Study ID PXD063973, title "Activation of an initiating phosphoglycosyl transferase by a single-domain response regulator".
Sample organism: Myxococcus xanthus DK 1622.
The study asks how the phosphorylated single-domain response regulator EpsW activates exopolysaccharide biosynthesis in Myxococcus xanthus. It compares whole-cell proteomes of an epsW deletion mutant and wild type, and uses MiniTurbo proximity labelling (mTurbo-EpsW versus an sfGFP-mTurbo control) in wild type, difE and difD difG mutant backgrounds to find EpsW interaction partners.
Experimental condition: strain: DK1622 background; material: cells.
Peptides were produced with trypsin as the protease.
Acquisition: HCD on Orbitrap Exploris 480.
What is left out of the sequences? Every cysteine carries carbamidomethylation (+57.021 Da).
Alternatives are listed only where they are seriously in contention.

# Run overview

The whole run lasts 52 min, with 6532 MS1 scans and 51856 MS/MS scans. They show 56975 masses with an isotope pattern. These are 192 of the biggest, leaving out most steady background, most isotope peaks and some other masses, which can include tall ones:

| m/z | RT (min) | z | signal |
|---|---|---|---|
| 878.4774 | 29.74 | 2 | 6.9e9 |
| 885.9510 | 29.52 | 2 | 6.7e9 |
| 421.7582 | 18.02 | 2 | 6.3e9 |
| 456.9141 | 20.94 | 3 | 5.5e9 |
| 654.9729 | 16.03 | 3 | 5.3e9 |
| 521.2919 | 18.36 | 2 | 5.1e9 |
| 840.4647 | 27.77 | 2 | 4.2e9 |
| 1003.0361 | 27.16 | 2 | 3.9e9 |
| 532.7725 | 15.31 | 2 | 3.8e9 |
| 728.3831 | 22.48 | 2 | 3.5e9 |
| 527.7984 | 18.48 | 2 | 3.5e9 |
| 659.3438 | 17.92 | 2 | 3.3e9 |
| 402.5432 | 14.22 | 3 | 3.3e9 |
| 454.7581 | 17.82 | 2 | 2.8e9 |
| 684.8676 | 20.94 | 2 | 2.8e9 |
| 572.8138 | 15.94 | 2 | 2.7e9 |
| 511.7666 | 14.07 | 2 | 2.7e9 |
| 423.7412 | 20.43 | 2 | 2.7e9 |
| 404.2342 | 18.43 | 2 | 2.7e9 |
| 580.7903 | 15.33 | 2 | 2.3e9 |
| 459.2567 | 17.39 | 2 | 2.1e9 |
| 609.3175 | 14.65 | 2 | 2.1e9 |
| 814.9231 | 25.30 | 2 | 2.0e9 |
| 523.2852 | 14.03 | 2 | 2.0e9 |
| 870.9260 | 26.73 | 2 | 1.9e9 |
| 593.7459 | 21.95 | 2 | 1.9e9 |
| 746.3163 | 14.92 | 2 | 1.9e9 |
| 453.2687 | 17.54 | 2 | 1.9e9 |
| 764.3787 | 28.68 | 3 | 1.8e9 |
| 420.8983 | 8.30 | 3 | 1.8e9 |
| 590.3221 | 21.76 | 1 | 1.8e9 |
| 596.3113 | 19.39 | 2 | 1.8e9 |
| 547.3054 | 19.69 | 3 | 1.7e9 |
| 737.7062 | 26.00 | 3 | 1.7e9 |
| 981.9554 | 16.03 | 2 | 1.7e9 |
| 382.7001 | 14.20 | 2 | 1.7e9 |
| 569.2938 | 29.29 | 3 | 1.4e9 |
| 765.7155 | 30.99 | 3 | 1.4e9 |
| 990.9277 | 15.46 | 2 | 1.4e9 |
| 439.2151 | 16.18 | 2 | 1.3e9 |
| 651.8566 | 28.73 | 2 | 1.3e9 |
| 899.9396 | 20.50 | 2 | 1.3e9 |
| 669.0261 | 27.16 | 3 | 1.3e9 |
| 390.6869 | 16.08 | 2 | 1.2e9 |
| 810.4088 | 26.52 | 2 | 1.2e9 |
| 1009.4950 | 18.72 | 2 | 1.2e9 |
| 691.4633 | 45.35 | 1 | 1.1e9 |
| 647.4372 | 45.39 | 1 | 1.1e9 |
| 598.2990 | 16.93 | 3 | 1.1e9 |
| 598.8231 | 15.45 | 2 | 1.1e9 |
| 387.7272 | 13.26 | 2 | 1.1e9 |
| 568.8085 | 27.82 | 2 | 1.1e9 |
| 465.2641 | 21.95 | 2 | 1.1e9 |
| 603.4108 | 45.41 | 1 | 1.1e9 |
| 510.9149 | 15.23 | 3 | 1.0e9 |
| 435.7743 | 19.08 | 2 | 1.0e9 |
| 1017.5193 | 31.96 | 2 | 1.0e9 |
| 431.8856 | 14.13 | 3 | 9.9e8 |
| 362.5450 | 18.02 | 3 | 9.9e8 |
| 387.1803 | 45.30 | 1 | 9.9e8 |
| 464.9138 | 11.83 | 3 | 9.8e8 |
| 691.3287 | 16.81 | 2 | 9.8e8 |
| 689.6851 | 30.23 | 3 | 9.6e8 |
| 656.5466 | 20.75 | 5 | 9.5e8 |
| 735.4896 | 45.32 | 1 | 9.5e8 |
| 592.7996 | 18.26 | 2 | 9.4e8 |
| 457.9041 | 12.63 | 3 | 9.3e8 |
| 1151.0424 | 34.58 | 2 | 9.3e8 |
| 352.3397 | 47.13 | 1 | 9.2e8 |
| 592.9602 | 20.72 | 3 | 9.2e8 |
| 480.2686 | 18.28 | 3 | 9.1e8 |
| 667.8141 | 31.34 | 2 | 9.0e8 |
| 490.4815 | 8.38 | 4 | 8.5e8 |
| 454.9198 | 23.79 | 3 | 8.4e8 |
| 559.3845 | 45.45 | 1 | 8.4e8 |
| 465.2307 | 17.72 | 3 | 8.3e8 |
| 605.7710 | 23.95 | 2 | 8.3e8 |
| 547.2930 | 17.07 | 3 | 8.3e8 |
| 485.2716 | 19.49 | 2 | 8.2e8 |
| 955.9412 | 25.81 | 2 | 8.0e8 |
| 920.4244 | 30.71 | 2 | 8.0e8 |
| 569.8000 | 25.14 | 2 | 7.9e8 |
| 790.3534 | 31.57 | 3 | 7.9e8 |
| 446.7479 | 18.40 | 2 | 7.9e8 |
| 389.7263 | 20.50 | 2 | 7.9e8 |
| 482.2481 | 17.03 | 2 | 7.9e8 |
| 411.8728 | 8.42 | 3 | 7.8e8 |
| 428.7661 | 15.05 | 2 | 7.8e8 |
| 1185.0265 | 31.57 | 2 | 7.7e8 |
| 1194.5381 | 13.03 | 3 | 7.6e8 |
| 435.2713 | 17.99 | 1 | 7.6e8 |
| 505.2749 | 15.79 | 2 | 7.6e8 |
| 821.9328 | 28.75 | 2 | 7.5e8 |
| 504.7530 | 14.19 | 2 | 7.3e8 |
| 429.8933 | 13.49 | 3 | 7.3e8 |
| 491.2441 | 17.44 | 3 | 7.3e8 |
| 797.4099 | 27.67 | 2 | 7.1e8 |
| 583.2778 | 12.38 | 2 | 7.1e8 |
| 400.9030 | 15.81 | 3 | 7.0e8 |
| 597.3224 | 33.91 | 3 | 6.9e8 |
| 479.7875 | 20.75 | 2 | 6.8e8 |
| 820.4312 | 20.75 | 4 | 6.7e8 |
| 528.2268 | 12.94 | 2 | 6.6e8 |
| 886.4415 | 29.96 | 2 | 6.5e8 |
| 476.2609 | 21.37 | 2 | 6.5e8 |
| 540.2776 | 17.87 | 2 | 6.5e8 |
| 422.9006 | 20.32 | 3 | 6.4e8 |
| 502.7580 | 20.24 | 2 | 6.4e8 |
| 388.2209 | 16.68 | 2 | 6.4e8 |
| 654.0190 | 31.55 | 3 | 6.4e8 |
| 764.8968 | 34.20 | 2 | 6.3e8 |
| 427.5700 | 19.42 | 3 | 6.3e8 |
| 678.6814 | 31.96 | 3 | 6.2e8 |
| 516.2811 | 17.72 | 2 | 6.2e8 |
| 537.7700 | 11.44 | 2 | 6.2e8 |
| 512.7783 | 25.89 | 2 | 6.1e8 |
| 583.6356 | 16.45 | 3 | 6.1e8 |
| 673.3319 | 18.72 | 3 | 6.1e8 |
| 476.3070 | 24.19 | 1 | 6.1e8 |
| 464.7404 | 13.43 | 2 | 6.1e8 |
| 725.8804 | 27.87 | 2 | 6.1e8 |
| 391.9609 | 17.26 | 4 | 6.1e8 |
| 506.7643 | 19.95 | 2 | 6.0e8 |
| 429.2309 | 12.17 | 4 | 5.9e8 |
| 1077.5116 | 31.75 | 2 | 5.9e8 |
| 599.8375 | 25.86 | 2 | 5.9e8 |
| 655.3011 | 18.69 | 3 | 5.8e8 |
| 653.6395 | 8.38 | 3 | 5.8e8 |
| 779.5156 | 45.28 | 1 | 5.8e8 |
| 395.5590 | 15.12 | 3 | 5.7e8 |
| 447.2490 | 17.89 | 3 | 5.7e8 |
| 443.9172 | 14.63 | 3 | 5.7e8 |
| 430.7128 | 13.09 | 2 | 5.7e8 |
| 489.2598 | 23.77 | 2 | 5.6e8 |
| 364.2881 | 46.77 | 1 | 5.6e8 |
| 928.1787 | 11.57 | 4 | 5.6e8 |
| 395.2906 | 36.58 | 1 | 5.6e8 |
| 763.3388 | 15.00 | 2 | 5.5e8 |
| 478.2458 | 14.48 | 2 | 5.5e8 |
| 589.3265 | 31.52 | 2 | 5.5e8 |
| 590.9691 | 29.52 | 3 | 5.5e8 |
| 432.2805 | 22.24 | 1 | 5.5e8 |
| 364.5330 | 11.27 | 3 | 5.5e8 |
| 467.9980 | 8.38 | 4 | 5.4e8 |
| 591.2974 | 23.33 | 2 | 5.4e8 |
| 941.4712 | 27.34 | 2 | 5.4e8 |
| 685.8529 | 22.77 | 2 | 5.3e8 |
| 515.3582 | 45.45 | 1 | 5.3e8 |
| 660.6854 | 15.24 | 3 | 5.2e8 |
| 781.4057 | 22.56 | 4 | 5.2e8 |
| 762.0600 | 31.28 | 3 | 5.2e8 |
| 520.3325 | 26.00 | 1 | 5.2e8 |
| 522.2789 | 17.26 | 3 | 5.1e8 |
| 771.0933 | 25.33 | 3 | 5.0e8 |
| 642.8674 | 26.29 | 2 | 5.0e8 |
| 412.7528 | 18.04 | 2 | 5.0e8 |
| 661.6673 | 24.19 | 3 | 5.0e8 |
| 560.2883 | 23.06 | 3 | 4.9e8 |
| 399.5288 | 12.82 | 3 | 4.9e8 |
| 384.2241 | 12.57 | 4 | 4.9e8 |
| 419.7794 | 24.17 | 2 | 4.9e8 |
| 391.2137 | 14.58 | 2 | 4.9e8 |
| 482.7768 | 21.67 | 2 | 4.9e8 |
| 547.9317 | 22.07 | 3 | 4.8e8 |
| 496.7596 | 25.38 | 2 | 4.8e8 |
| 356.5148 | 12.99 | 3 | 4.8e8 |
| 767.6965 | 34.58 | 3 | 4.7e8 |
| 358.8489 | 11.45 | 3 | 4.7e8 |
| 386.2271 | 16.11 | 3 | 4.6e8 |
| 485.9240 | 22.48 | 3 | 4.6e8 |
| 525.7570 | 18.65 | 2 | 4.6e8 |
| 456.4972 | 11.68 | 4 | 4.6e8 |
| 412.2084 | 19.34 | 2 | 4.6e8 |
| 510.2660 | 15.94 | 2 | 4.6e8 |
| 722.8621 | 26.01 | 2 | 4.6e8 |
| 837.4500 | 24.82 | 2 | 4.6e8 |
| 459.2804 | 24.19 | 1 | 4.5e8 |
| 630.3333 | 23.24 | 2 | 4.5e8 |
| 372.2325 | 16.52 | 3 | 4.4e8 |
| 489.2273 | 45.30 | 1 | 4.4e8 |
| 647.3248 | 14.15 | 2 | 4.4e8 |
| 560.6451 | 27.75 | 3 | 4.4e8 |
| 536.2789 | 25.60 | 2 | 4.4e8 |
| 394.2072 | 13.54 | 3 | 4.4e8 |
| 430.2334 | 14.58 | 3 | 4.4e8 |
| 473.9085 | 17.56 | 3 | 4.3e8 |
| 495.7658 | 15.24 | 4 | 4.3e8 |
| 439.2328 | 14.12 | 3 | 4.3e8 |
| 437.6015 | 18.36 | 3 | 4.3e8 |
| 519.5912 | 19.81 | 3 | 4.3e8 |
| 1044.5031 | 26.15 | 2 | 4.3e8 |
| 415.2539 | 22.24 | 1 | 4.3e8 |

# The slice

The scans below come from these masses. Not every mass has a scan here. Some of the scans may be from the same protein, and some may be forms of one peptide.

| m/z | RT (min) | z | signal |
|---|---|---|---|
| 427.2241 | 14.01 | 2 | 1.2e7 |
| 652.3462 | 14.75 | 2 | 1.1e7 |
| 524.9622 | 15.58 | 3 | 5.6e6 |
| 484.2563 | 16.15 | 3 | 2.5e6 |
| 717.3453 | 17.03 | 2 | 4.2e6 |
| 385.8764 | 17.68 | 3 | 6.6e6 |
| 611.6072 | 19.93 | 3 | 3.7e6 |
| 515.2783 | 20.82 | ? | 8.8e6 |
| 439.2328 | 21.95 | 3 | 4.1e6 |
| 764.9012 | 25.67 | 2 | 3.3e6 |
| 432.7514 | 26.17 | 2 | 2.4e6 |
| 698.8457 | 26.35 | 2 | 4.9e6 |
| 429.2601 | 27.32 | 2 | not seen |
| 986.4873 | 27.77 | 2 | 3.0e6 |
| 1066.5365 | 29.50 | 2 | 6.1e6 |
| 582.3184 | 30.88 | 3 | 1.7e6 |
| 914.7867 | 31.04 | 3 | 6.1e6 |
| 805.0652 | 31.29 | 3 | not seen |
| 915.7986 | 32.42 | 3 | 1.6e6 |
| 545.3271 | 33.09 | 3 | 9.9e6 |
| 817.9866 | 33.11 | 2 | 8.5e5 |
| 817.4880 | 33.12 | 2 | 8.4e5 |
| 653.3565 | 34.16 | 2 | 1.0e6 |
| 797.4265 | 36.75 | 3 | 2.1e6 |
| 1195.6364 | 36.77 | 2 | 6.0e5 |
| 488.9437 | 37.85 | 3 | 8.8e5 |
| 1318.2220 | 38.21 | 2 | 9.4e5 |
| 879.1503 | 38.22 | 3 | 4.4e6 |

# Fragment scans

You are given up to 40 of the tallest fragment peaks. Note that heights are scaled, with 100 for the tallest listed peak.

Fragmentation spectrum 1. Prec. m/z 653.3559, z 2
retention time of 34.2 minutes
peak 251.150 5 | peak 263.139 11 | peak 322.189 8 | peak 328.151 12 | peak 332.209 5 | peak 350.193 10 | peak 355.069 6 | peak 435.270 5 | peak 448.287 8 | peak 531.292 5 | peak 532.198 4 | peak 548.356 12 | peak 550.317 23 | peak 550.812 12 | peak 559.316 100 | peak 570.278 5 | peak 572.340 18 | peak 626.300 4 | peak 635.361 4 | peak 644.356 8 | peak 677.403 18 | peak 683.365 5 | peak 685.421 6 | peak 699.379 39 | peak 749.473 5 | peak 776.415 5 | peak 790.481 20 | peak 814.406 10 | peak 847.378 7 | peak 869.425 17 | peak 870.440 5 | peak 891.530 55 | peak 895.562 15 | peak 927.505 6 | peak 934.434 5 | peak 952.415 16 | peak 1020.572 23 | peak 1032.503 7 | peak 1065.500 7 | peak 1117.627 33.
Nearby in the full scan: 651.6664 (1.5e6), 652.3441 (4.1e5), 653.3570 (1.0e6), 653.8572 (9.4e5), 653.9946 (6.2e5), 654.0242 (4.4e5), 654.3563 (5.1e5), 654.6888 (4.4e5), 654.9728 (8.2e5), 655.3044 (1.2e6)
Proposed peptide: STPETLELLFR [0.99]
Protein: 2-isopropylmalate synthase (MXAN_1284, Q1DCT2)
Peak identities:
m/z 559.316: y9^2
m/z 891.530: y7
m/z 1117.627: y9
m/z 550.317: y9-H2O^2
m/z 1020.572: y8
m/z 790.481: y6
m/z 677.403: y5
m/z 548.356: y4
m/z 328.151: int TPE
m/z 644.356: prec-H2O^2
m/z 322.189: y2
m/z 570.278: int PETLE
m/z 435.270: y3
m/z 683.365: int PETLEL

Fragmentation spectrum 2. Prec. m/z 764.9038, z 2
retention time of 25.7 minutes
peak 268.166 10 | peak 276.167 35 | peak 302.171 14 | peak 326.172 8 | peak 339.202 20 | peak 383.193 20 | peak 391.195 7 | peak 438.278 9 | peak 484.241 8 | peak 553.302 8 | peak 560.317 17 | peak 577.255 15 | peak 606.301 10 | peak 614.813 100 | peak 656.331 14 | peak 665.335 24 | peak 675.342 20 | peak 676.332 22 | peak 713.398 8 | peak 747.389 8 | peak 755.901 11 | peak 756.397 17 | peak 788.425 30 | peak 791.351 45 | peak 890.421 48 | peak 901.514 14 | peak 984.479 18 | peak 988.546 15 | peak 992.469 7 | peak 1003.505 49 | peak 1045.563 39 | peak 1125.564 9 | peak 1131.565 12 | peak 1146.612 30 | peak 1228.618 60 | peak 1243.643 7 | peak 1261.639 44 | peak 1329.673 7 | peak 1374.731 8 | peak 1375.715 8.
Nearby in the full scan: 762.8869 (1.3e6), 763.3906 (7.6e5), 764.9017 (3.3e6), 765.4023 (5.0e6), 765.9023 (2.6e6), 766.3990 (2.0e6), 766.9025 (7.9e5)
Proposed peptide: GPIDTGSLLDANTVR [0.99]
Protein: Lipoprotein (MXAN_7039, Q1CWS1)
Peak identities:
m/z 1261.639: y12
m/z 1045.563: y10
m/z 1146.612: y11
m/z 788.425: y7
m/z 675.342: y6
m/z 383.193: b4
m/z 560.317: y5
m/z 756.397: prec-NH3^2
m/z 988.546: y9
m/z 901.514: y8
m/z 755.901: prec-H2O^2
m/z 268.166: b3
m/z 326.172: int PID
m/z 1374.731: y13
m/z 484.241: b5

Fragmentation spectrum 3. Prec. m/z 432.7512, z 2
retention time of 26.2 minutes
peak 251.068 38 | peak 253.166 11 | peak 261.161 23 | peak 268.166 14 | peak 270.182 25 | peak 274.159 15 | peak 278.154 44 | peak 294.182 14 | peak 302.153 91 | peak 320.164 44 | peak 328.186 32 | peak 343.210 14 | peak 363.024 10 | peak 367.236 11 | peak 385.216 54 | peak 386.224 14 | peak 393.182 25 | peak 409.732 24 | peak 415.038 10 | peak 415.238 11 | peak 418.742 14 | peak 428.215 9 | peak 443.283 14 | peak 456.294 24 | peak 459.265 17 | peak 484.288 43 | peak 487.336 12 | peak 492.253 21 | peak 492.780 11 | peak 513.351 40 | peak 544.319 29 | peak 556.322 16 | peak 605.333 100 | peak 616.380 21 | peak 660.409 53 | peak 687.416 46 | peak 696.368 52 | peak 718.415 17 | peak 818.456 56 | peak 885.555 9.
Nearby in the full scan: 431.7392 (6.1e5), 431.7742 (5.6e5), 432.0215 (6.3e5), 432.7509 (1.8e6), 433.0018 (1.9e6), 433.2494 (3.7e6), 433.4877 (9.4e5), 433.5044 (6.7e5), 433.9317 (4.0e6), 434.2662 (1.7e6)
Proposed peptide: no peptide assigned

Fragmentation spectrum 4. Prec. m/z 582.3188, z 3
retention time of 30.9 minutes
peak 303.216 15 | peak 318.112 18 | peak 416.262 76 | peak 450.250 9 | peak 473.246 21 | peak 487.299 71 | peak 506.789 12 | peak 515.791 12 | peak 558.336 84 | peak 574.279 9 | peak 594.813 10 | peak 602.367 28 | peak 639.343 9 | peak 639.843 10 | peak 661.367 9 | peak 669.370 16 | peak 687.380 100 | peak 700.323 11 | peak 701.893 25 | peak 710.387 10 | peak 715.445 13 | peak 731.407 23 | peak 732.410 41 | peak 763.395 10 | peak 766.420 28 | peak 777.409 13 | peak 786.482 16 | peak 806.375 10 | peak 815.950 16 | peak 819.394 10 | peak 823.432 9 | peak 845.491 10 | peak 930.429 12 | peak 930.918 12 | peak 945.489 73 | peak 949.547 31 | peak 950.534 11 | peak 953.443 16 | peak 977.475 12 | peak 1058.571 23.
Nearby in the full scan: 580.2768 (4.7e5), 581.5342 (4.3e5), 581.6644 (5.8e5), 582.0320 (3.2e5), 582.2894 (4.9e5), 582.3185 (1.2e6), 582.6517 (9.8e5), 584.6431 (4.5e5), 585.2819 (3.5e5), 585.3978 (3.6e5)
Proposed peptide: VGMKPLFDGLEAAGIAR [0.90]
Protein: Lipoprotein (MXAN_7039, Q1CWS1)
Peak identities:
m/z 687.380: y7
m/z 558.336: y6
m/z 416.262: y4
m/z 945.489: b9
m/z 487.299: y5
m/z 1058.571: b10
m/z 473.246: b9^2
m/z 669.370: y7-H2O
m/z 777.409: b16-NH3^2
m/z 823.432: y16^2

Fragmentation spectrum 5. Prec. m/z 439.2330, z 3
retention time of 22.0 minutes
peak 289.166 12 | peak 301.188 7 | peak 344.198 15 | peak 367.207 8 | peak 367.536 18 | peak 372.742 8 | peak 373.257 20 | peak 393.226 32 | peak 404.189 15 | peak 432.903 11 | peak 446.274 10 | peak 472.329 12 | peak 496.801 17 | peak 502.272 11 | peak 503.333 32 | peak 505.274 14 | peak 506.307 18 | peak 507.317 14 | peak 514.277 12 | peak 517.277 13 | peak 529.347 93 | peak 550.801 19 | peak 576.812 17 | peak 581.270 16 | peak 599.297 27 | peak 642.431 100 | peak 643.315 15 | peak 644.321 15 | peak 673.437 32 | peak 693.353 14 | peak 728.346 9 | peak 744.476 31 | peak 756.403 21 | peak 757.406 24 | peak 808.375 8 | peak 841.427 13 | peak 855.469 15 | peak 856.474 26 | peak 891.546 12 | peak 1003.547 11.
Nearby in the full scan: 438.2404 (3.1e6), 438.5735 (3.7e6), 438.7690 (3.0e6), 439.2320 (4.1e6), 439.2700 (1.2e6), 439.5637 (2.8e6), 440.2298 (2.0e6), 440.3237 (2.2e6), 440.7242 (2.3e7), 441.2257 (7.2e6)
Proposed peptide: YCTFAGLSLRK [0.99]
Protein: Pentapeptide repeat domain protein (MXAN_3687, Q1D649)
Peak identities:
m/z 503.333: y4
m/z 673.437: y6
m/z 744.476: y7
m/z 496.801: y9^2
m/z 576.812: y10^2
m/z 891.546: y8
m/z 446.274: y8^2
m/z 372.742: y7^2
Apparently also in the isolation window: NVPFVIETTHR/3 at m/z 438.24, with y4 514.277, y5 643.315, y6 756.403, y7 855.469

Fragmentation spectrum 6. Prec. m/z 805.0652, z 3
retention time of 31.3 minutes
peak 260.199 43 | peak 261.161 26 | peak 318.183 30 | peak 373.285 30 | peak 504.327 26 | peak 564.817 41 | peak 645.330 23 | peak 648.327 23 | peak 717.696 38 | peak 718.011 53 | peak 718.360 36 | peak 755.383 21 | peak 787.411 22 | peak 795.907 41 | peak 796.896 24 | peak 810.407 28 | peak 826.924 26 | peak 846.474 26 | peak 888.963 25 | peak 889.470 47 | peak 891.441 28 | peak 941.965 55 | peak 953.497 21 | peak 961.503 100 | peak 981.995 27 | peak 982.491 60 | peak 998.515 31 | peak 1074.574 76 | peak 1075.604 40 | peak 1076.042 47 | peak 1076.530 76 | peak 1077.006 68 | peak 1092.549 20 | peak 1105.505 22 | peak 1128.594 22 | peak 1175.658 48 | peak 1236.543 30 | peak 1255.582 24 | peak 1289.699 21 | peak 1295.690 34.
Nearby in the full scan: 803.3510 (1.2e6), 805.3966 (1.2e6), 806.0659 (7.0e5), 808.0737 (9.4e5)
Proposed peptide: SAASTLTEEEVWSIVQAHGGQGR [0.90]
Protein: 2-isopropylmalate synthase (MXAN_1284, Q1DCT2)
Peak identities:
m/z 941.965: y17^2
m/z 1295.690: y12
m/z 998.515: y18^2
m/z 891.441: y16^2
m/z 810.407: y8
m/z 826.924: y15^2
m/z 1092.549: y20^2

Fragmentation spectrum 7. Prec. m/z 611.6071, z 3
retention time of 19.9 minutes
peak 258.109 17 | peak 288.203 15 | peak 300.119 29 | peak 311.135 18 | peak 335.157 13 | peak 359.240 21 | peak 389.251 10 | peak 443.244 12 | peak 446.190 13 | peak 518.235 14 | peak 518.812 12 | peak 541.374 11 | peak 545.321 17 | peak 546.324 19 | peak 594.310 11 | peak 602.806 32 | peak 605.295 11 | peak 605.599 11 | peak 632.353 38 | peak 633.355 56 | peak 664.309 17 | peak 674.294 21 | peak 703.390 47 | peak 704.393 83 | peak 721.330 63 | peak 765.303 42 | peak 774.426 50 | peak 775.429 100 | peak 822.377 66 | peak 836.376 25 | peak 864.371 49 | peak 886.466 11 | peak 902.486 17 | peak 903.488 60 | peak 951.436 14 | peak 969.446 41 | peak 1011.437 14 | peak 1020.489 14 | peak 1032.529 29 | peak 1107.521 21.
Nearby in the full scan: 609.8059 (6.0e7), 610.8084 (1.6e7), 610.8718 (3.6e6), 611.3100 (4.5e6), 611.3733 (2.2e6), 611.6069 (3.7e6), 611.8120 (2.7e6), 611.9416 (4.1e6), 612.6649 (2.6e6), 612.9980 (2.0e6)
Proposed peptide: TRMESCVFTGCDLTR [0.99]
Protein: Pentapeptide repeat domain protein (MXAN_3687, Q1D649)
Peak identities:
m/z 822.377: y7
m/z 721.330: y6
m/z 864.371: b7
m/z 765.303: b6
m/z 969.446: y8
m/z 836.376: a7
m/z 664.309: y5
m/z 951.436: y8-H2O
m/z 1011.437: b8
m/z 518.235: b4
m/z 605.599: prec-H2O^3
m/z 389.251: y3
Apparently also in the isolation window: TSEQAASWALR/2 at m/z 610.31, with y2 288.203, y3 359.240, b4 446.190, y4 545.321, y5 632.353, y6 703.390, y7 774.426, y8 902.486

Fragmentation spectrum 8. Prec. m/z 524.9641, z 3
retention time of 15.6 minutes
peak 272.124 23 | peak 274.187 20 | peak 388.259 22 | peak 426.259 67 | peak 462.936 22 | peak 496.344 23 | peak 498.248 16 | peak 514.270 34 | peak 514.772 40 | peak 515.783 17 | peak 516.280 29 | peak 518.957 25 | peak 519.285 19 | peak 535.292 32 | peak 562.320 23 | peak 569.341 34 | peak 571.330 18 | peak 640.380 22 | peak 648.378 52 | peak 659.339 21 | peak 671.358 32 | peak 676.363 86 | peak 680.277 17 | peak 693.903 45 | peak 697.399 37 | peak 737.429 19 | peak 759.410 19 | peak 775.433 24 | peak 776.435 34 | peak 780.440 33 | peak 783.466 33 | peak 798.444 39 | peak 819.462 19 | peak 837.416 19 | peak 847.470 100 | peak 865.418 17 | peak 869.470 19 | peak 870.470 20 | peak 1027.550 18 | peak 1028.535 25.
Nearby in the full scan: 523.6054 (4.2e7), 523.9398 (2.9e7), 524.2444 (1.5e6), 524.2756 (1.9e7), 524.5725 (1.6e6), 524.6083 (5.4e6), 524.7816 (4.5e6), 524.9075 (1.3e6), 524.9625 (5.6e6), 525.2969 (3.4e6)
Proposed peptide: IRGLEAGTVNTNTVK [0.90]
Protein: Lipoprotein (MXAN_7039, Q1CWS1)
Peak identities:
m/z 676.363: y6
m/z 798.444: b8
m/z 697.399: b7
m/z 569.341: b5
m/z 780.440: b8-H2O
m/z 518.957: prec-H2O^3
m/z 775.433: y7
m/z 562.320: y5
m/z 640.380: b6
m/z 659.339: y6-NH3
m/z 519.285: prec-NH3^3
Apparently also in the isolation window: AEAQLM[+15.9949]LQK/2 at m/z 524.28, with b3 272.124, y4 535.292, y5 648.378, y6 776.435, y7 847.470

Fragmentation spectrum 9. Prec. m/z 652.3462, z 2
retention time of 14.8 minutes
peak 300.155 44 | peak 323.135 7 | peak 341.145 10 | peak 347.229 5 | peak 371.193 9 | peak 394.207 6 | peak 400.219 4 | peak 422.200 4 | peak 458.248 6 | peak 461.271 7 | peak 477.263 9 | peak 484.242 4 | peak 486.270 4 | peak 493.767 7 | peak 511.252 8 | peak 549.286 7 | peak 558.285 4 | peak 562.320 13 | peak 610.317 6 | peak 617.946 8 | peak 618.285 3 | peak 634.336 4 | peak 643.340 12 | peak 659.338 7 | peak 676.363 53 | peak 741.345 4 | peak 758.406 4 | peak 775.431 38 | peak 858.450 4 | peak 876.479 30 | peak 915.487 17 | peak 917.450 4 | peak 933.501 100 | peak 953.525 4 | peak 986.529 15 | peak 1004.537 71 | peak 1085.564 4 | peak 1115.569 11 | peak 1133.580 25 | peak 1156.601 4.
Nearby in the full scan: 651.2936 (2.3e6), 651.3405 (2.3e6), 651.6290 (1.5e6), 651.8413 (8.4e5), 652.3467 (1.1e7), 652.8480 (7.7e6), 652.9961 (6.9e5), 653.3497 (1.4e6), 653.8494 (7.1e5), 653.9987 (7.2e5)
Against scan 8, the neutral mass is about 269.19 Da lighter. Shared peaks include that scan's y5, y6 and y7. Shifted by that mass: that scan's b5 to 300.155 (b3 here), b6 to 371.193 (b4 here).
Proposed peptide: GLEAGTVNTNTVK [0.99]
Protein: Lipoprotein (MXAN_7039, Q1CWS1)
Peak identities:
m/z 933.501: y9
m/z 1004.537: y10
m/z 676.363: y6
m/z 300.155: b3
m/z 775.431: y7
m/z 876.479: y8
m/z 1133.580: y11
m/z 915.487: y9-H2O
m/z 986.529: y10-H2O
m/z 562.320: y5
m/z 643.340: prec-H2O^2
m/z 1115.569: y11-H2O
m/z 371.193: b4
m/z 511.252: b6-H2O
m/z 493.767: y10-H2O^2
m/z 461.271: y4
m/z 659.338: y6-NH3
m/z 610.317: b7-H2O
m/z 458.248: y9-H2O^2
m/z 347.229: y3
m/z 558.285: y11-H2O^2
m/z 758.406: y7-NH3

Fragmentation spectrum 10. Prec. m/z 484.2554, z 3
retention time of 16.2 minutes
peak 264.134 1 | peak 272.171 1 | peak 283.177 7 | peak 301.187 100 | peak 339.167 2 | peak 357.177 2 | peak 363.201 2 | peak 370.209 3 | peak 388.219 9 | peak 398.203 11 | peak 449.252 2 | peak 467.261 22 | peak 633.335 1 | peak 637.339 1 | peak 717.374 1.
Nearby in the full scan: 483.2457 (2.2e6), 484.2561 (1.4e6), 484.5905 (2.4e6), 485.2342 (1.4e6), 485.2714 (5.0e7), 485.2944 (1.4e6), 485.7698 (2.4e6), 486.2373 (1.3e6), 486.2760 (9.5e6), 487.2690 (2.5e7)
Proposed peptide: FRVTETGDEVVAK [0.60]
Protein: ATPase, AAA family (MXAN_7356, Q1CVV9), if the peptide is right
Peak identities:
m/z 717.374: y7
m/z 633.335: b5

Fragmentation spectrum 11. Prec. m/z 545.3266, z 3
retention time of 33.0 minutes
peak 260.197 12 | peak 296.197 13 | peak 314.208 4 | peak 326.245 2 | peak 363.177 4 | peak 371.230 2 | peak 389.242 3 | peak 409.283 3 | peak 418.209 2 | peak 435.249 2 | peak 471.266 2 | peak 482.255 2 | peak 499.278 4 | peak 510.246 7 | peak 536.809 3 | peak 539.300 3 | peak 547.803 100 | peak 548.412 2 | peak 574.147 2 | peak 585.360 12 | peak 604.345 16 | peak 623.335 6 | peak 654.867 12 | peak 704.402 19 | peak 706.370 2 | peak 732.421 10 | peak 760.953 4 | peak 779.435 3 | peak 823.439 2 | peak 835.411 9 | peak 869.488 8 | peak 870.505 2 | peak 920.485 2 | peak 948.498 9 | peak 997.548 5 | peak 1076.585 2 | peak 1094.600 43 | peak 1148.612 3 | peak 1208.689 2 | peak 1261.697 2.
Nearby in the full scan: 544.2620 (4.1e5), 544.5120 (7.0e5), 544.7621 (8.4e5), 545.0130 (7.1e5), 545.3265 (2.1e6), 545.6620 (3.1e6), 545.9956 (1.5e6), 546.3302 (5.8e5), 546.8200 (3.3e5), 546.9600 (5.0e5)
Proposed peptide: LLVTLPGAHFPVELK [0.99]
Protein: PilZ domain-containing protein (MXAN_3788, Q1D5V3)
Peak identities:
m/z 547.803: y10^2
m/z 1094.600: y10
m/z 704.402: y13^2
m/z 604.345: y11^2
m/z 296.197: int LVT-H2O
m/z 260.197: y2
m/z 585.360: y5
m/z 654.867: y12^2
m/z 732.421: y6
m/z 869.488: y7
m/z 510.246: int PGAHF
m/z 997.548: y9
m/z 314.208: int LVT
m/z 499.278: y9^2
m/z 760.953: y14^2
m/z 363.177: int PGAH
m/z 409.283: b4-H2O
m/z 389.242: y3
m/z 371.230: y3-H2O
m/z 1076.585: y10-H2O
m/z 435.249: y7^2
m/z 326.245: b3

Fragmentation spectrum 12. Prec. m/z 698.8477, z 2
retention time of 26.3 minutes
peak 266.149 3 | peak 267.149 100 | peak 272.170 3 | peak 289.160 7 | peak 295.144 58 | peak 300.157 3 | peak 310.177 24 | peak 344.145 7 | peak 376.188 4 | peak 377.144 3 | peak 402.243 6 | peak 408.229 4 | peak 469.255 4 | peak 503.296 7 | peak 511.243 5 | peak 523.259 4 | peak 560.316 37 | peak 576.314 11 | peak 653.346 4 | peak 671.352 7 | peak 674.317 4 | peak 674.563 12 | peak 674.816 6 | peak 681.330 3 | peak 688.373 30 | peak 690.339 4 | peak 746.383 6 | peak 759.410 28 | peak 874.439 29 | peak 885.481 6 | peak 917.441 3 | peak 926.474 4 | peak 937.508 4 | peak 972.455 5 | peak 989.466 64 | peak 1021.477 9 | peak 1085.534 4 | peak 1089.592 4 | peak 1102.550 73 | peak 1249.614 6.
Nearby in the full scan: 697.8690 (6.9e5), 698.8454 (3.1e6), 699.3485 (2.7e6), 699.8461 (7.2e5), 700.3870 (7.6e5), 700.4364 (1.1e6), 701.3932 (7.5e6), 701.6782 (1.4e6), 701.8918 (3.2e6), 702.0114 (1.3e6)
Proposed peptide: FFLDDAQGTLNR [0.99]
Protein: Lipoprotein (MXAN_7039, Q1CWS1)
Peak identities:
m/z 267.149: a2
m/z 1102.550: y10
m/z 989.466: y9
m/z 295.144: b2
m/z 560.316: y5
m/z 688.373: y6
m/z 874.439: y8
m/z 759.410: y7
m/z 344.145: int LDD
m/z 503.296: y4
m/z 289.160: y2
m/z 671.352: y6-NH3
m/z 1249.614: y11
m/z 402.243: y3
m/z 523.259: b4
m/z 690.339: prec-NH3^2
m/z 1085.534: y10-NH3
m/z 408.229: b3
m/z 376.188: int FLD

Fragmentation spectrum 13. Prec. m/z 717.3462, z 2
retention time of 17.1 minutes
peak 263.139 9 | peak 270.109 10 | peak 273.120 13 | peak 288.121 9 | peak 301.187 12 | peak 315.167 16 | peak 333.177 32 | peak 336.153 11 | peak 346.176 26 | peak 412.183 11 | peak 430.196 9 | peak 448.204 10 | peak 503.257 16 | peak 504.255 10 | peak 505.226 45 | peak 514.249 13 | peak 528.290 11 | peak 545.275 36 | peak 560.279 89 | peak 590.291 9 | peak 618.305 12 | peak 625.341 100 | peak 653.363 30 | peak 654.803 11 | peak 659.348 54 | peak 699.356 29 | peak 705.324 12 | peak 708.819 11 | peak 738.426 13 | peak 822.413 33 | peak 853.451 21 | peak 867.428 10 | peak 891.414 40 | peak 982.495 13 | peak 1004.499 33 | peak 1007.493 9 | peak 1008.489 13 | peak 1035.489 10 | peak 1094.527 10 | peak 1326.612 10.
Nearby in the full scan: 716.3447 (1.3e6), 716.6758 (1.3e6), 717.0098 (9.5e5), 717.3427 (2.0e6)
Proposed peptide: GGESVISVDGEGTAR [0.90]
Protein: Radical SAM domain protein (MXAN_2889, Q1D8C3)
Peak identities:
m/z 891.414: y9
m/z 1004.499: y10
m/z 705.324: y7
m/z 412.183: b5-H2O
m/z 590.291: y6
m/z 430.196: b5
Apparently also in the isolation window: ATDYEDLPPGAGAR/2 at m/z 716.84, with b3 288.121, y6 528.290, y7 625.341, y8 738.426, y9 853.451, y10 982.495

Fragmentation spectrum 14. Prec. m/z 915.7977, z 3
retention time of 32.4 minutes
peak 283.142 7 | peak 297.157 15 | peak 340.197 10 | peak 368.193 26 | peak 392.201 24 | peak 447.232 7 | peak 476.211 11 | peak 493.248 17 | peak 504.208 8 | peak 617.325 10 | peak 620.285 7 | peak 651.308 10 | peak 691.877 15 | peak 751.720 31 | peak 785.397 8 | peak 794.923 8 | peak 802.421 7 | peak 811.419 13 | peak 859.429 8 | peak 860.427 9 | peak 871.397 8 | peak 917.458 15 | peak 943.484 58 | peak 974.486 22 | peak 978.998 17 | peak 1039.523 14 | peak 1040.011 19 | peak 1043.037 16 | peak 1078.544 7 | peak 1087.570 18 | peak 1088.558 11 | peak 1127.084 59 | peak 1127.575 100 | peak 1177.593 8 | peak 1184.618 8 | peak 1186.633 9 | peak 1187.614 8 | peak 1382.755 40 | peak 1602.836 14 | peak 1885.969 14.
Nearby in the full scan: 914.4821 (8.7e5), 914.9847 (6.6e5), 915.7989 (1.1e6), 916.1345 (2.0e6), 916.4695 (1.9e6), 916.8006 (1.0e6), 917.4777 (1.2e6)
Proposed peptide: MLFTPAGAAPADGYPVVIYGHGLTGNR [0.99]
Protein: Lipoprotein (MXAN_7039, Q1CWS1)
Peak identities:
m/z 1127.084: y23^2
m/z 943.484: y18^2
m/z 1382.755: y13
m/z 368.193: int PAGAA
m/z 392.201: b3
m/z 974.486: y9
m/z 1087.570: y10
m/z 493.248: b4
m/z 978.998: y19^2
m/z 1043.037: y21^2
m/z 691.877: y13^2
m/z 297.157: int PAGA
m/z 1602.836: y15
m/z 1885.969: y18
m/z 811.419: y8
m/z 617.325: y6
m/z 1186.633: y11
m/z 860.427: b9
m/z 1177.593: y24^2
m/z 504.208: int PADGY
m/z 785.397: y24^3
m/z 859.429: y16^2
m/z 1078.544: y22^2
m/z 447.232: y4

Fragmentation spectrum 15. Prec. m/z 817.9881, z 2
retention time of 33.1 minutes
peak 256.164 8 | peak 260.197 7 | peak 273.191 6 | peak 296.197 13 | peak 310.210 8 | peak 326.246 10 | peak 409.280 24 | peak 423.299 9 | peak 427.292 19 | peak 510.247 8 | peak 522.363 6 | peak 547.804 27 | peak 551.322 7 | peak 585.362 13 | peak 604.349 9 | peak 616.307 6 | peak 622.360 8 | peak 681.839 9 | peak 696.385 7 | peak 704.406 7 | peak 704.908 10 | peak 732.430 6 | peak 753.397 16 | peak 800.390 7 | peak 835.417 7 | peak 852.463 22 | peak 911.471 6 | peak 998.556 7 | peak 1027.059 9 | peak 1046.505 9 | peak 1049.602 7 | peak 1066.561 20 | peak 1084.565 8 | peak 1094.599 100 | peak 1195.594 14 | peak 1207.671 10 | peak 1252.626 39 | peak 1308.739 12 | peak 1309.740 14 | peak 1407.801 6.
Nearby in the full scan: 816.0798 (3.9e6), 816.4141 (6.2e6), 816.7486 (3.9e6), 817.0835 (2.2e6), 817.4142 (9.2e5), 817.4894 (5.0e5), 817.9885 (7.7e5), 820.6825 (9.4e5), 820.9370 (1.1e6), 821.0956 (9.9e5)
Proposed peptide: LLVTLPGAHFPVELK picked at isotope +1 [0.99]
Protein: PilZ domain-containing protein (MXAN_3788, Q1D5V3)
Peak identities:
m/z 1094.599: y10
m/z 547.804: y10^2
m/z 409.280: b4-H2O
m/z 852.463: y7-NH3
m/z 427.292: b4
m/z 1309.740: y12 13C
m/z 585.362: y5
m/z 1308.739: y12
m/z 704.908: y13^2 13C
m/z 326.246: b3
m/z 604.349: y11^2
m/z 510.247: int PGAHF
m/z 260.197: y2
m/z 704.406: y13^2
m/z 522.363: b5-H2O
m/z 1407.801: y13
m/z 732.430: y6

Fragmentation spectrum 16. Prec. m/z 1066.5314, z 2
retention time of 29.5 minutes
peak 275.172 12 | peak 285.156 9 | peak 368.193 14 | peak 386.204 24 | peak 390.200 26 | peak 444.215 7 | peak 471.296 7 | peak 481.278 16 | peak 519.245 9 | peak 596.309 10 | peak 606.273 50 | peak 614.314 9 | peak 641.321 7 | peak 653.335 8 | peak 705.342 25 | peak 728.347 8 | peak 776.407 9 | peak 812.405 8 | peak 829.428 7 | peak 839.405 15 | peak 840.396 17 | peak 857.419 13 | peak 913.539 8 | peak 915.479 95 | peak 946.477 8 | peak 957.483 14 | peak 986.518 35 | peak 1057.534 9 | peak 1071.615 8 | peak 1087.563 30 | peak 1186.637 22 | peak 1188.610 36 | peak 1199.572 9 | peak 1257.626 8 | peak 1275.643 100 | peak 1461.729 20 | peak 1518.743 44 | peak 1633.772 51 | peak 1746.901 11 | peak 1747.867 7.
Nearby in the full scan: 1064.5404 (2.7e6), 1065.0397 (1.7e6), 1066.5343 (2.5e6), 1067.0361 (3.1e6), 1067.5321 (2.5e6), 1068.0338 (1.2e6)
Proposed peptide: GLNTLDGWSTTAPIVSEN[+0.9840]GAK [0.99]
Protein: Lipoprotein (MXAN_7039, Q1CWS1)
Peak identities:
m/z 1275.643: y13
m/z 915.479: y9
m/z 1633.772: y16
m/z 606.273: y6
m/z 1518.743: y15
m/z 1188.610: y12
m/z 986.518: y10
m/z 1087.563: y11
m/z 390.200: y4
m/z 705.342: y7
m/z 386.204: b4
m/z 1461.729: y14
m/z 840.396: b8-NH3
m/z 481.278: b5-H2O
m/z 839.405: b8-H2O
m/z 368.193: b4-H2O
m/z 857.419: b8
m/z 275.172: y3
m/z 596.309: b6-H2O
m/z 1057.534: prec-H2O^2
m/z 519.245: y5
m/z 614.314: b6
m/z 1199.572: b12-H2O
m/z 285.156: b3
m/z 1257.626: y13-H2O

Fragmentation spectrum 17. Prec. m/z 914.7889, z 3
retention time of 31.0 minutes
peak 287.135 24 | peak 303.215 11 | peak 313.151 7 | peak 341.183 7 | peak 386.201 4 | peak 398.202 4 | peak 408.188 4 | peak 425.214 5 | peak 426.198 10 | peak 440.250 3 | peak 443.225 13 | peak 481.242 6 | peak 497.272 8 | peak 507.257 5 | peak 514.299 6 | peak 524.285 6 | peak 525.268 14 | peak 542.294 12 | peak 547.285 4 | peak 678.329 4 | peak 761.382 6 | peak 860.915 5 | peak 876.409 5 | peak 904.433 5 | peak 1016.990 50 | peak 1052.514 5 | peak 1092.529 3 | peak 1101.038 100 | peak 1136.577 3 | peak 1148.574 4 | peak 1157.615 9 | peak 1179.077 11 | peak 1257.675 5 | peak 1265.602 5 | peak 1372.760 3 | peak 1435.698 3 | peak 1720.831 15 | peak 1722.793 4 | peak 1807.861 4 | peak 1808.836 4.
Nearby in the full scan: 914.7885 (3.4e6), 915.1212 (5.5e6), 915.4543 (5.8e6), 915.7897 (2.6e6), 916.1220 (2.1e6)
Proposed peptide: TNAVGVPAPQSPGMAVEFLDVDEDKR [0.99]
Protein: PilZ domain-containing protein (MXAN_3788, Q1D5V3)
Peak identities:
m/z 1101.038: y20^2
m/z 1016.990: y18^2
m/z 287.135: b3
m/z 1720.831: y15
m/z 525.268: b6-NH3
m/z 443.225: b5
m/z 542.294: b6
m/z 1179.077: y22^2
m/z 303.215: y2
m/z 426.198: b5-NH3
m/z 313.151: int PQS
m/z 481.242: int PAPQS
m/z 524.285: b6-H2O
m/z 761.382: y6
m/z 514.299: a6
m/z 1265.602: y10
m/z 425.214: b5-H2O
m/z 904.433: y16^2
m/z 860.915: y15^2
m/z 876.409: y7
m/z 1052.514: y19^2
m/z 386.201: b4
m/z 1807.861: y16
m/z 547.285: y4
m/z 1092.529: y20-NH3^2
m/z 1435.698: y12

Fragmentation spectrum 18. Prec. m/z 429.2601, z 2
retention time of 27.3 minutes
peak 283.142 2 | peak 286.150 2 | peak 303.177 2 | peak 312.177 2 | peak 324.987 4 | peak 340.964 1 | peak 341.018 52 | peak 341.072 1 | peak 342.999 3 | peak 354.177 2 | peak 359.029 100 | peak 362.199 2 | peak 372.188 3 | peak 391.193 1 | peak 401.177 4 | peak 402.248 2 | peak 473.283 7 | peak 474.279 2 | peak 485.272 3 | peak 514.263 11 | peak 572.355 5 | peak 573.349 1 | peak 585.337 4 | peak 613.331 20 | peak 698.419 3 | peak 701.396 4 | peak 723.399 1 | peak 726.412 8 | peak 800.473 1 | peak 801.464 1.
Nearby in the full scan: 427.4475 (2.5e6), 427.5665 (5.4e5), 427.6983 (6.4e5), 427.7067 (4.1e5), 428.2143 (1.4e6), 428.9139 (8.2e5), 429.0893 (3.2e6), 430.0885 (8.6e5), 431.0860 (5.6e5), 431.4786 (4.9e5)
Proposed peptide: REDIVLL [0.99]
Protein: Lipoprotein (MXAN_7039, Q1CWS1)
Peak identities:
m/z 613.331: b5
m/z 514.263: b4
m/z 726.412: b6
m/z 572.355: y5
m/z 401.177: b3
m/z 701.396: y6
m/z 585.337: a5
m/z 698.419: a6
m/z 286.150: b2

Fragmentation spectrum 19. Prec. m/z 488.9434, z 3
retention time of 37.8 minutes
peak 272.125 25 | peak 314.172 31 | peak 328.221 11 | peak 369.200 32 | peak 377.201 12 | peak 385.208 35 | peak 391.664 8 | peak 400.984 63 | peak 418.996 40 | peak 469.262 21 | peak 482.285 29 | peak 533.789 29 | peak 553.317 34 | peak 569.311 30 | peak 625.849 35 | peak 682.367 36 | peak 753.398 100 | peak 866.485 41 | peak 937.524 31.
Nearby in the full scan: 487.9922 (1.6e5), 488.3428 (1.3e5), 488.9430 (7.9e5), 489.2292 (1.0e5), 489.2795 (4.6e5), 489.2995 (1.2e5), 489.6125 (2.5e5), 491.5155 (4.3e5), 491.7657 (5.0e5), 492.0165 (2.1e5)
Proposed peptide: TLLAEAIAEALGHR [0.99]
Protein: ATPase, AAA family (MXAN_7356, Q1CVV9)
Peak identities:
m/z 753.398: y7
m/z 866.485: y8
m/z 682.367: y6
m/z 625.849: y12^2
m/z 385.208: int LAEA
m/z 553.317: y5
m/z 369.200: y3
m/z 314.172: int LAE
m/z 937.524: y9
m/z 569.311: y11^2
m/z 533.789: y10^2
m/z 482.285: y4
m/z 272.125: int AEA
m/z 469.262: y9^2
m/z 377.201: y7^2
m/z 328.221: b3

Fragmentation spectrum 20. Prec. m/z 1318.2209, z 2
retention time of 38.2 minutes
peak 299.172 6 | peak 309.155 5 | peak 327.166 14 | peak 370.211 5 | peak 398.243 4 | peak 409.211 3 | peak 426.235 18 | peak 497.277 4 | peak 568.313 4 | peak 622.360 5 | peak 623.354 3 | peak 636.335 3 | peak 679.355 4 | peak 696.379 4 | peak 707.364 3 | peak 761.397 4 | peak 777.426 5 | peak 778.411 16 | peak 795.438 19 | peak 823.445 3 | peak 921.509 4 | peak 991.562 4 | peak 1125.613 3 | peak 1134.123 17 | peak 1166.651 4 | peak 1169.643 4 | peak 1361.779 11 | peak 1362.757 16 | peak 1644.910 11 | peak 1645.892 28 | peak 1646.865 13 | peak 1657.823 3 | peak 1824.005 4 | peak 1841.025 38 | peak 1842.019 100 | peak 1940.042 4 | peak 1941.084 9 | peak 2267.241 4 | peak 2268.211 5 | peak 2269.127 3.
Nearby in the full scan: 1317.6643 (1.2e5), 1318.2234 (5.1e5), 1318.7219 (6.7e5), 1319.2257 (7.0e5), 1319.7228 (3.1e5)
Proposed peptide: LNAAPTQVPVPADPVYLLDQTATIK [0.90]
Protein: Lipoprotein (MXAN_7039, Q1CWS1)
Peak identities:
m/z 1842.019: b18-H2O
m/z 1841.025: y17
m/z 795.438: b8
m/z 426.235: int PTQV
m/z 778.411: b8-NH3
m/z 327.166: int PTQ
m/z 1644.910: y15
m/z 1361.779: y12
m/z 299.172: b3
m/z 622.360: int PTQVPV
m/z 777.426: b8-H2O
m/z 370.211: b4
m/z 991.562: b10
m/z 1824.005: y17-NH3
m/z 696.379: b7
m/z 679.355: b7-NH3
m/z 568.313: b6
m/z 1940.042: y18

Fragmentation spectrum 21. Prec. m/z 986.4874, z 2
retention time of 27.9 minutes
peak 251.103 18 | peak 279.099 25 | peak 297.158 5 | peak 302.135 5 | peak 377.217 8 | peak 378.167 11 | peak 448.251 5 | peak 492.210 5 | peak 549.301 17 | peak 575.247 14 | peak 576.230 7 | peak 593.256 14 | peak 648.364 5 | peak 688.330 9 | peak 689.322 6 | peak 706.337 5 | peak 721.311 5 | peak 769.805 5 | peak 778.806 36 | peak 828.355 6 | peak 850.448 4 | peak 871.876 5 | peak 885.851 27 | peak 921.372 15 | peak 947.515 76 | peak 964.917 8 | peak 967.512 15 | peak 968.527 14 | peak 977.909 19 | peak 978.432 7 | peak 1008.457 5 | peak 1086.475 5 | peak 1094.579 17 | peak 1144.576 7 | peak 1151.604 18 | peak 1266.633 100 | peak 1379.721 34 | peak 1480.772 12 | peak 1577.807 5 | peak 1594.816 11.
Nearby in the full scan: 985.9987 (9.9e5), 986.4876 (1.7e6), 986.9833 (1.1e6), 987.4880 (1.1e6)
Proposed peptide: DYVNTLN[+0.9840]GFPTTVTATTR [0.99]
Protein: Lipoprotein (MXAN_7039, Q1CWS1)
Peak identities:
m/z 1266.633: y12
m/z 947.515: y9
m/z 1379.721: y13
m/z 279.099: b2
m/z 251.103: a2
m/z 1151.604: y11
m/z 549.301: y5
m/z 1094.579: y10
m/z 575.247: b5-H2O
m/z 593.256: b5
m/z 1480.772: y14
m/z 378.167: b3
m/z 1594.816: y15
m/z 688.330: b6-H2O
m/z 377.217: y3
m/z 576.230: b5-NH3
m/z 689.322: b6-NH3
m/z 648.364: y6
m/z 706.337: b6
m/z 1577.807: y15-NH3
m/z 448.251: y4
m/z 492.210: b4
m/z 850.448: y8

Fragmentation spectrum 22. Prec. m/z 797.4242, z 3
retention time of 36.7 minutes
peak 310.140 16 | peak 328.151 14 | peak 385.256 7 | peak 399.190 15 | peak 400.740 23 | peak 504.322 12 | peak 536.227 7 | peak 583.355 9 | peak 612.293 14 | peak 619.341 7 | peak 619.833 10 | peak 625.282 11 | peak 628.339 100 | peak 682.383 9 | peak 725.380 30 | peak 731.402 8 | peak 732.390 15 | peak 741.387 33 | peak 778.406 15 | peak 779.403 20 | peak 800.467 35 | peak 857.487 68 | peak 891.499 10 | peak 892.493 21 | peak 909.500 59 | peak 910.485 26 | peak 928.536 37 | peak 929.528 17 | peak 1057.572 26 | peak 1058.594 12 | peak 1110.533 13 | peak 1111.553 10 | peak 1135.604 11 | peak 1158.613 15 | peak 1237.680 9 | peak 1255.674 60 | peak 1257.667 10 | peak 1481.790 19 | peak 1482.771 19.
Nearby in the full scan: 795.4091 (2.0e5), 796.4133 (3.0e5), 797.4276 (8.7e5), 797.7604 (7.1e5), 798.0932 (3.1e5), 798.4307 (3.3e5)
Proposed peptide: NPETGLLALPEPTEAGPAQMLIK [0.90]
Protein: Lipoprotein (MXAN_7039, Q1CWS1)
Peak identities:
m/z 628.339: y12^2
m/z 857.487: y8
m/z 1255.674: y12
m/z 909.500: b9
m/z 928.536: y9
m/z 800.467: y7
m/z 741.387: y14^2
m/z 725.380: b7
m/z 1057.572: y10
m/z 400.740: y7^2
m/z 892.493: b9-NH3
m/z 779.403: b8-NH3
m/z 1481.790: y14
m/z 310.140: int PET-H2O
m/z 1158.613: y11
m/z 732.390: y14-H2O^2
m/z 399.190: int PTEA
m/z 778.406: b8-H2O
m/z 328.151: int PET
m/z 612.293: b6
m/z 504.322: y4
m/z 625.282: int PEPTEA
m/z 1135.604: b11
m/z 891.499: b9-H2O
m/z 619.833: y12-NH3^2
m/z 1237.680: y12-H2O
m/z 619.341: y12-H2O^2

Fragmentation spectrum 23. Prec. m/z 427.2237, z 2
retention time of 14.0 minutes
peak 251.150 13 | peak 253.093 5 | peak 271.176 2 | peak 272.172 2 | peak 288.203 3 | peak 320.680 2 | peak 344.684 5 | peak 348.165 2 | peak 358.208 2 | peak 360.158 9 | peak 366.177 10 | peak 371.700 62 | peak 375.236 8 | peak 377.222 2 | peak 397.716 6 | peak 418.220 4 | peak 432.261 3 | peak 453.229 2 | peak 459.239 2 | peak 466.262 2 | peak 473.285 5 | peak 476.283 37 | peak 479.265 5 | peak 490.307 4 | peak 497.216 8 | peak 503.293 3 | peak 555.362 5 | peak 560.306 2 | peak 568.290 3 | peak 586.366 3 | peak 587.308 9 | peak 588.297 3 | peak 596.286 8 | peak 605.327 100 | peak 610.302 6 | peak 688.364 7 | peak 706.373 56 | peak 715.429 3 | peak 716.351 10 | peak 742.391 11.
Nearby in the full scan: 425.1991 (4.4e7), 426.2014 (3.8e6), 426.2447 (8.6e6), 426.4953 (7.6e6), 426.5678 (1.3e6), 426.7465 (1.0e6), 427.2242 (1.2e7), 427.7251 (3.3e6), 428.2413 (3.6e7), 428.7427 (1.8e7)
Proposed peptide: FTETSLR [0.99]
Protein: Pentapeptide repeat domain protein (MXAN_3687, Q1D649)
Peak identities:
m/z 605.327: y5
m/z 706.373: y6
m/z 476.283: y4
m/z 360.158: b3-H2O
m/z 375.236: y3
m/z 688.364: y6-H2O
m/z 344.684: y6-H2O^2
m/z 418.220: prec-H2O^2
m/z 588.297: y5-NH3
m/z 288.203: y2
m/z 358.208: y3-NH3
m/z 271.176: y2-NH3

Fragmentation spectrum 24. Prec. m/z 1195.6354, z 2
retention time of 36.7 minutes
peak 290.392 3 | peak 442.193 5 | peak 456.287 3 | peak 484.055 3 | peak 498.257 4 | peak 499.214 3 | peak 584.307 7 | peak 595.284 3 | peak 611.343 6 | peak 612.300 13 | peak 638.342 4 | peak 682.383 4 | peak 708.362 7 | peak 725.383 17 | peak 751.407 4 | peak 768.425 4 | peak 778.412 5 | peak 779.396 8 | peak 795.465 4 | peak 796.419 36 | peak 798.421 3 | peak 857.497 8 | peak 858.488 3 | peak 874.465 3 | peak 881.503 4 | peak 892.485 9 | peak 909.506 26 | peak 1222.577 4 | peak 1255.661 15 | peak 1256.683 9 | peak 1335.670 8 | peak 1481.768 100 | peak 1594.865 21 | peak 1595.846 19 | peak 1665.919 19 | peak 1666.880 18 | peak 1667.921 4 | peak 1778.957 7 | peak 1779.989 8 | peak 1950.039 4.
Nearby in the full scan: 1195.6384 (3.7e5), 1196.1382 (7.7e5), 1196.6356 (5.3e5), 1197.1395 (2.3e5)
Same neutral mass as scan 22, at another charge and at about the same time. Shared peaks include scan 22's b6, b7, b9, y8, y12 and y14.
Proposed peptide: NPETGLLALPEPTEAGPAQMLIK [0.90]
Protein: Lipoprotein (MXAN_7039, Q1CWS1)
Peak identities:
m/z 1481.768: y14
m/z 796.419: b8
m/z 909.506: b9
m/z 1594.865: y15
m/z 725.383: b7
m/z 1255.661: y12
m/z 612.300: b6
m/z 892.485: b9-NH3
m/z 857.497: y8
m/z 779.396: b8-NH3
m/z 1778.957: y17
m/z 708.362: b7-NH3
m/z 584.307: a6
m/z 611.343: int PETGLL
m/z 778.412: b8-H2O
m/z 442.193: b4
m/z 768.425: a8
m/z 498.257: int PETGL
m/z 499.214: b5

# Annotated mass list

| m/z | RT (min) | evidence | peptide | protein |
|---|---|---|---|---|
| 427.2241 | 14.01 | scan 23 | FTETSLR | Pentapeptide repeat domain protein (Q1D649) |
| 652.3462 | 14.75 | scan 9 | GLEAGTVNTNTVK | Lipoprotein (Q1CWS1) |
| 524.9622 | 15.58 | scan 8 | IRGLEAGTVNTNTVK | Lipoprotein (Q1CWS1) |
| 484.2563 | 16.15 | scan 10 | FRVTETGDEVVAK (uncertain) | ATPase, AAA family (Q1CVV9), if the peptide is right |
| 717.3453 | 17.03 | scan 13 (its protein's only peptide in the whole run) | GGESVISVDGEGTAR | Radical SAM domain protein (Q1D8C3) (rests on one peptide) |
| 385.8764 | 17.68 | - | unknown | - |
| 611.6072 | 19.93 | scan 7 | TRMESCVFTGCDLTR | Pentapeptide repeat domain protein (Q1D649) |
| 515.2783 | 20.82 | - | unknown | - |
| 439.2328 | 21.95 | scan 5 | YCTFAGLSLRK | Pentapeptide repeat domain protein (Q1D649) |
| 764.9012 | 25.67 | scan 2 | GPIDTGSLLDANTVR | Lipoprotein (Q1CWS1) |
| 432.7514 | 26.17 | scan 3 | unknown | - |
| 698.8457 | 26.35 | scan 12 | FFLDDAQGTLNR | Lipoprotein (Q1CWS1) |
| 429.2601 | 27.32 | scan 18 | REDIVLL | Lipoprotein (Q1CWS1) |
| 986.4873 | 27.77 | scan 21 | DYVNTLN[+0.9840]GFPTTVTATTR | Lipoprotein (Q1CWS1) |
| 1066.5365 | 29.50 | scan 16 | GLNTLDGWSTTAPIVSEN[+0.9840]GAK | Lipoprotein (Q1CWS1) |
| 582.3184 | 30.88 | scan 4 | VGMKPLFDGLEAAGIAR | Lipoprotein (Q1CWS1) |
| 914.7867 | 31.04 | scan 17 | TNAVGVPAPQSPGMAVEFLDVDEDKR | PilZ domain-containing protein (Q1D5V3) |
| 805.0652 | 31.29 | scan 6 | SAASTLTEEEVWSIVQAHGGQGR | 2-isopropylmalate synthase (Q1DCT2) |
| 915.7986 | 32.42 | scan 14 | MLFTPAGAAPADGYPVVIYGHGLTGNR | Lipoprotein (Q1CWS1) |
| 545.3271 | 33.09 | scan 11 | LLVTLPGAHFPVELK | PilZ domain-containing protein (Q1D5V3) |
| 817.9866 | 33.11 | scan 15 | LLVTLPGAHFPVELK picked at isotope +1 | PilZ domain-containing protein (Q1D5V3) |
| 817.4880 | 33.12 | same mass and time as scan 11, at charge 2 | LLVTLPGAHFPVELK | PilZ domain-containing protein (Q1D5V3) |
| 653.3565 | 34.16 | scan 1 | STPETLELLFR | 2-isopropylmalate synthase (Q1DCT2) |
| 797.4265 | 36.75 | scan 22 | NPETGLLALPEPTEAGPAQMLIK | Lipoprotein (Q1CWS1) |
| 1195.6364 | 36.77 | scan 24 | NPETGLLALPEPTEAGPAQMLIK | Lipoprotein (Q1CWS1) |
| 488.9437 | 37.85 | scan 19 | TLLAEAIAEALGHR | ATPase, AAA family (Q1CVV9) |
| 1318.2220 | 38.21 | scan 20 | LNAAPTQVPVPADPVYLLDQTATIK | Lipoprotein (Q1CWS1) |
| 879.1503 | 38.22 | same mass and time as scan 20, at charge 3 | LNAAPTQVPVPADPVYLLDQTATIK | Lipoprotein (Q1CWS1) |

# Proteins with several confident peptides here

- Scans 1 and 6: 2 peptides of 2-isopropylmalate synthase (MXAN_1284, Q1DCT2). These scans cover residues 176-186 and 396-418 of its 421 residues.
- Scans 2, 4, 8, 9, 12, 14, 16, 18, 20, 21, 22 and 24: 11 peptides of Lipoprotein (MXAN_7039, Q1CWS1). These scans cover residues 98-130, 269-275, 304-347, 349-363, 489-505, 526-550, 575-586 and 597-623 of its 1015 residues.
- Scans 5, 7 and 23: 3 peptides of Pentapeptide repeat domain protein (MXAN_3687, Q1D649). These scans cover residues 50-64, 67-73 and 105-115 of its 212 residues.
- Scans 11, 15 and 17: 2 peptides of PilZ domain-containing protein (MXAN_3788, Q1D5V3). These scans cover residues 70-84 and 90-115 of its 132 residues.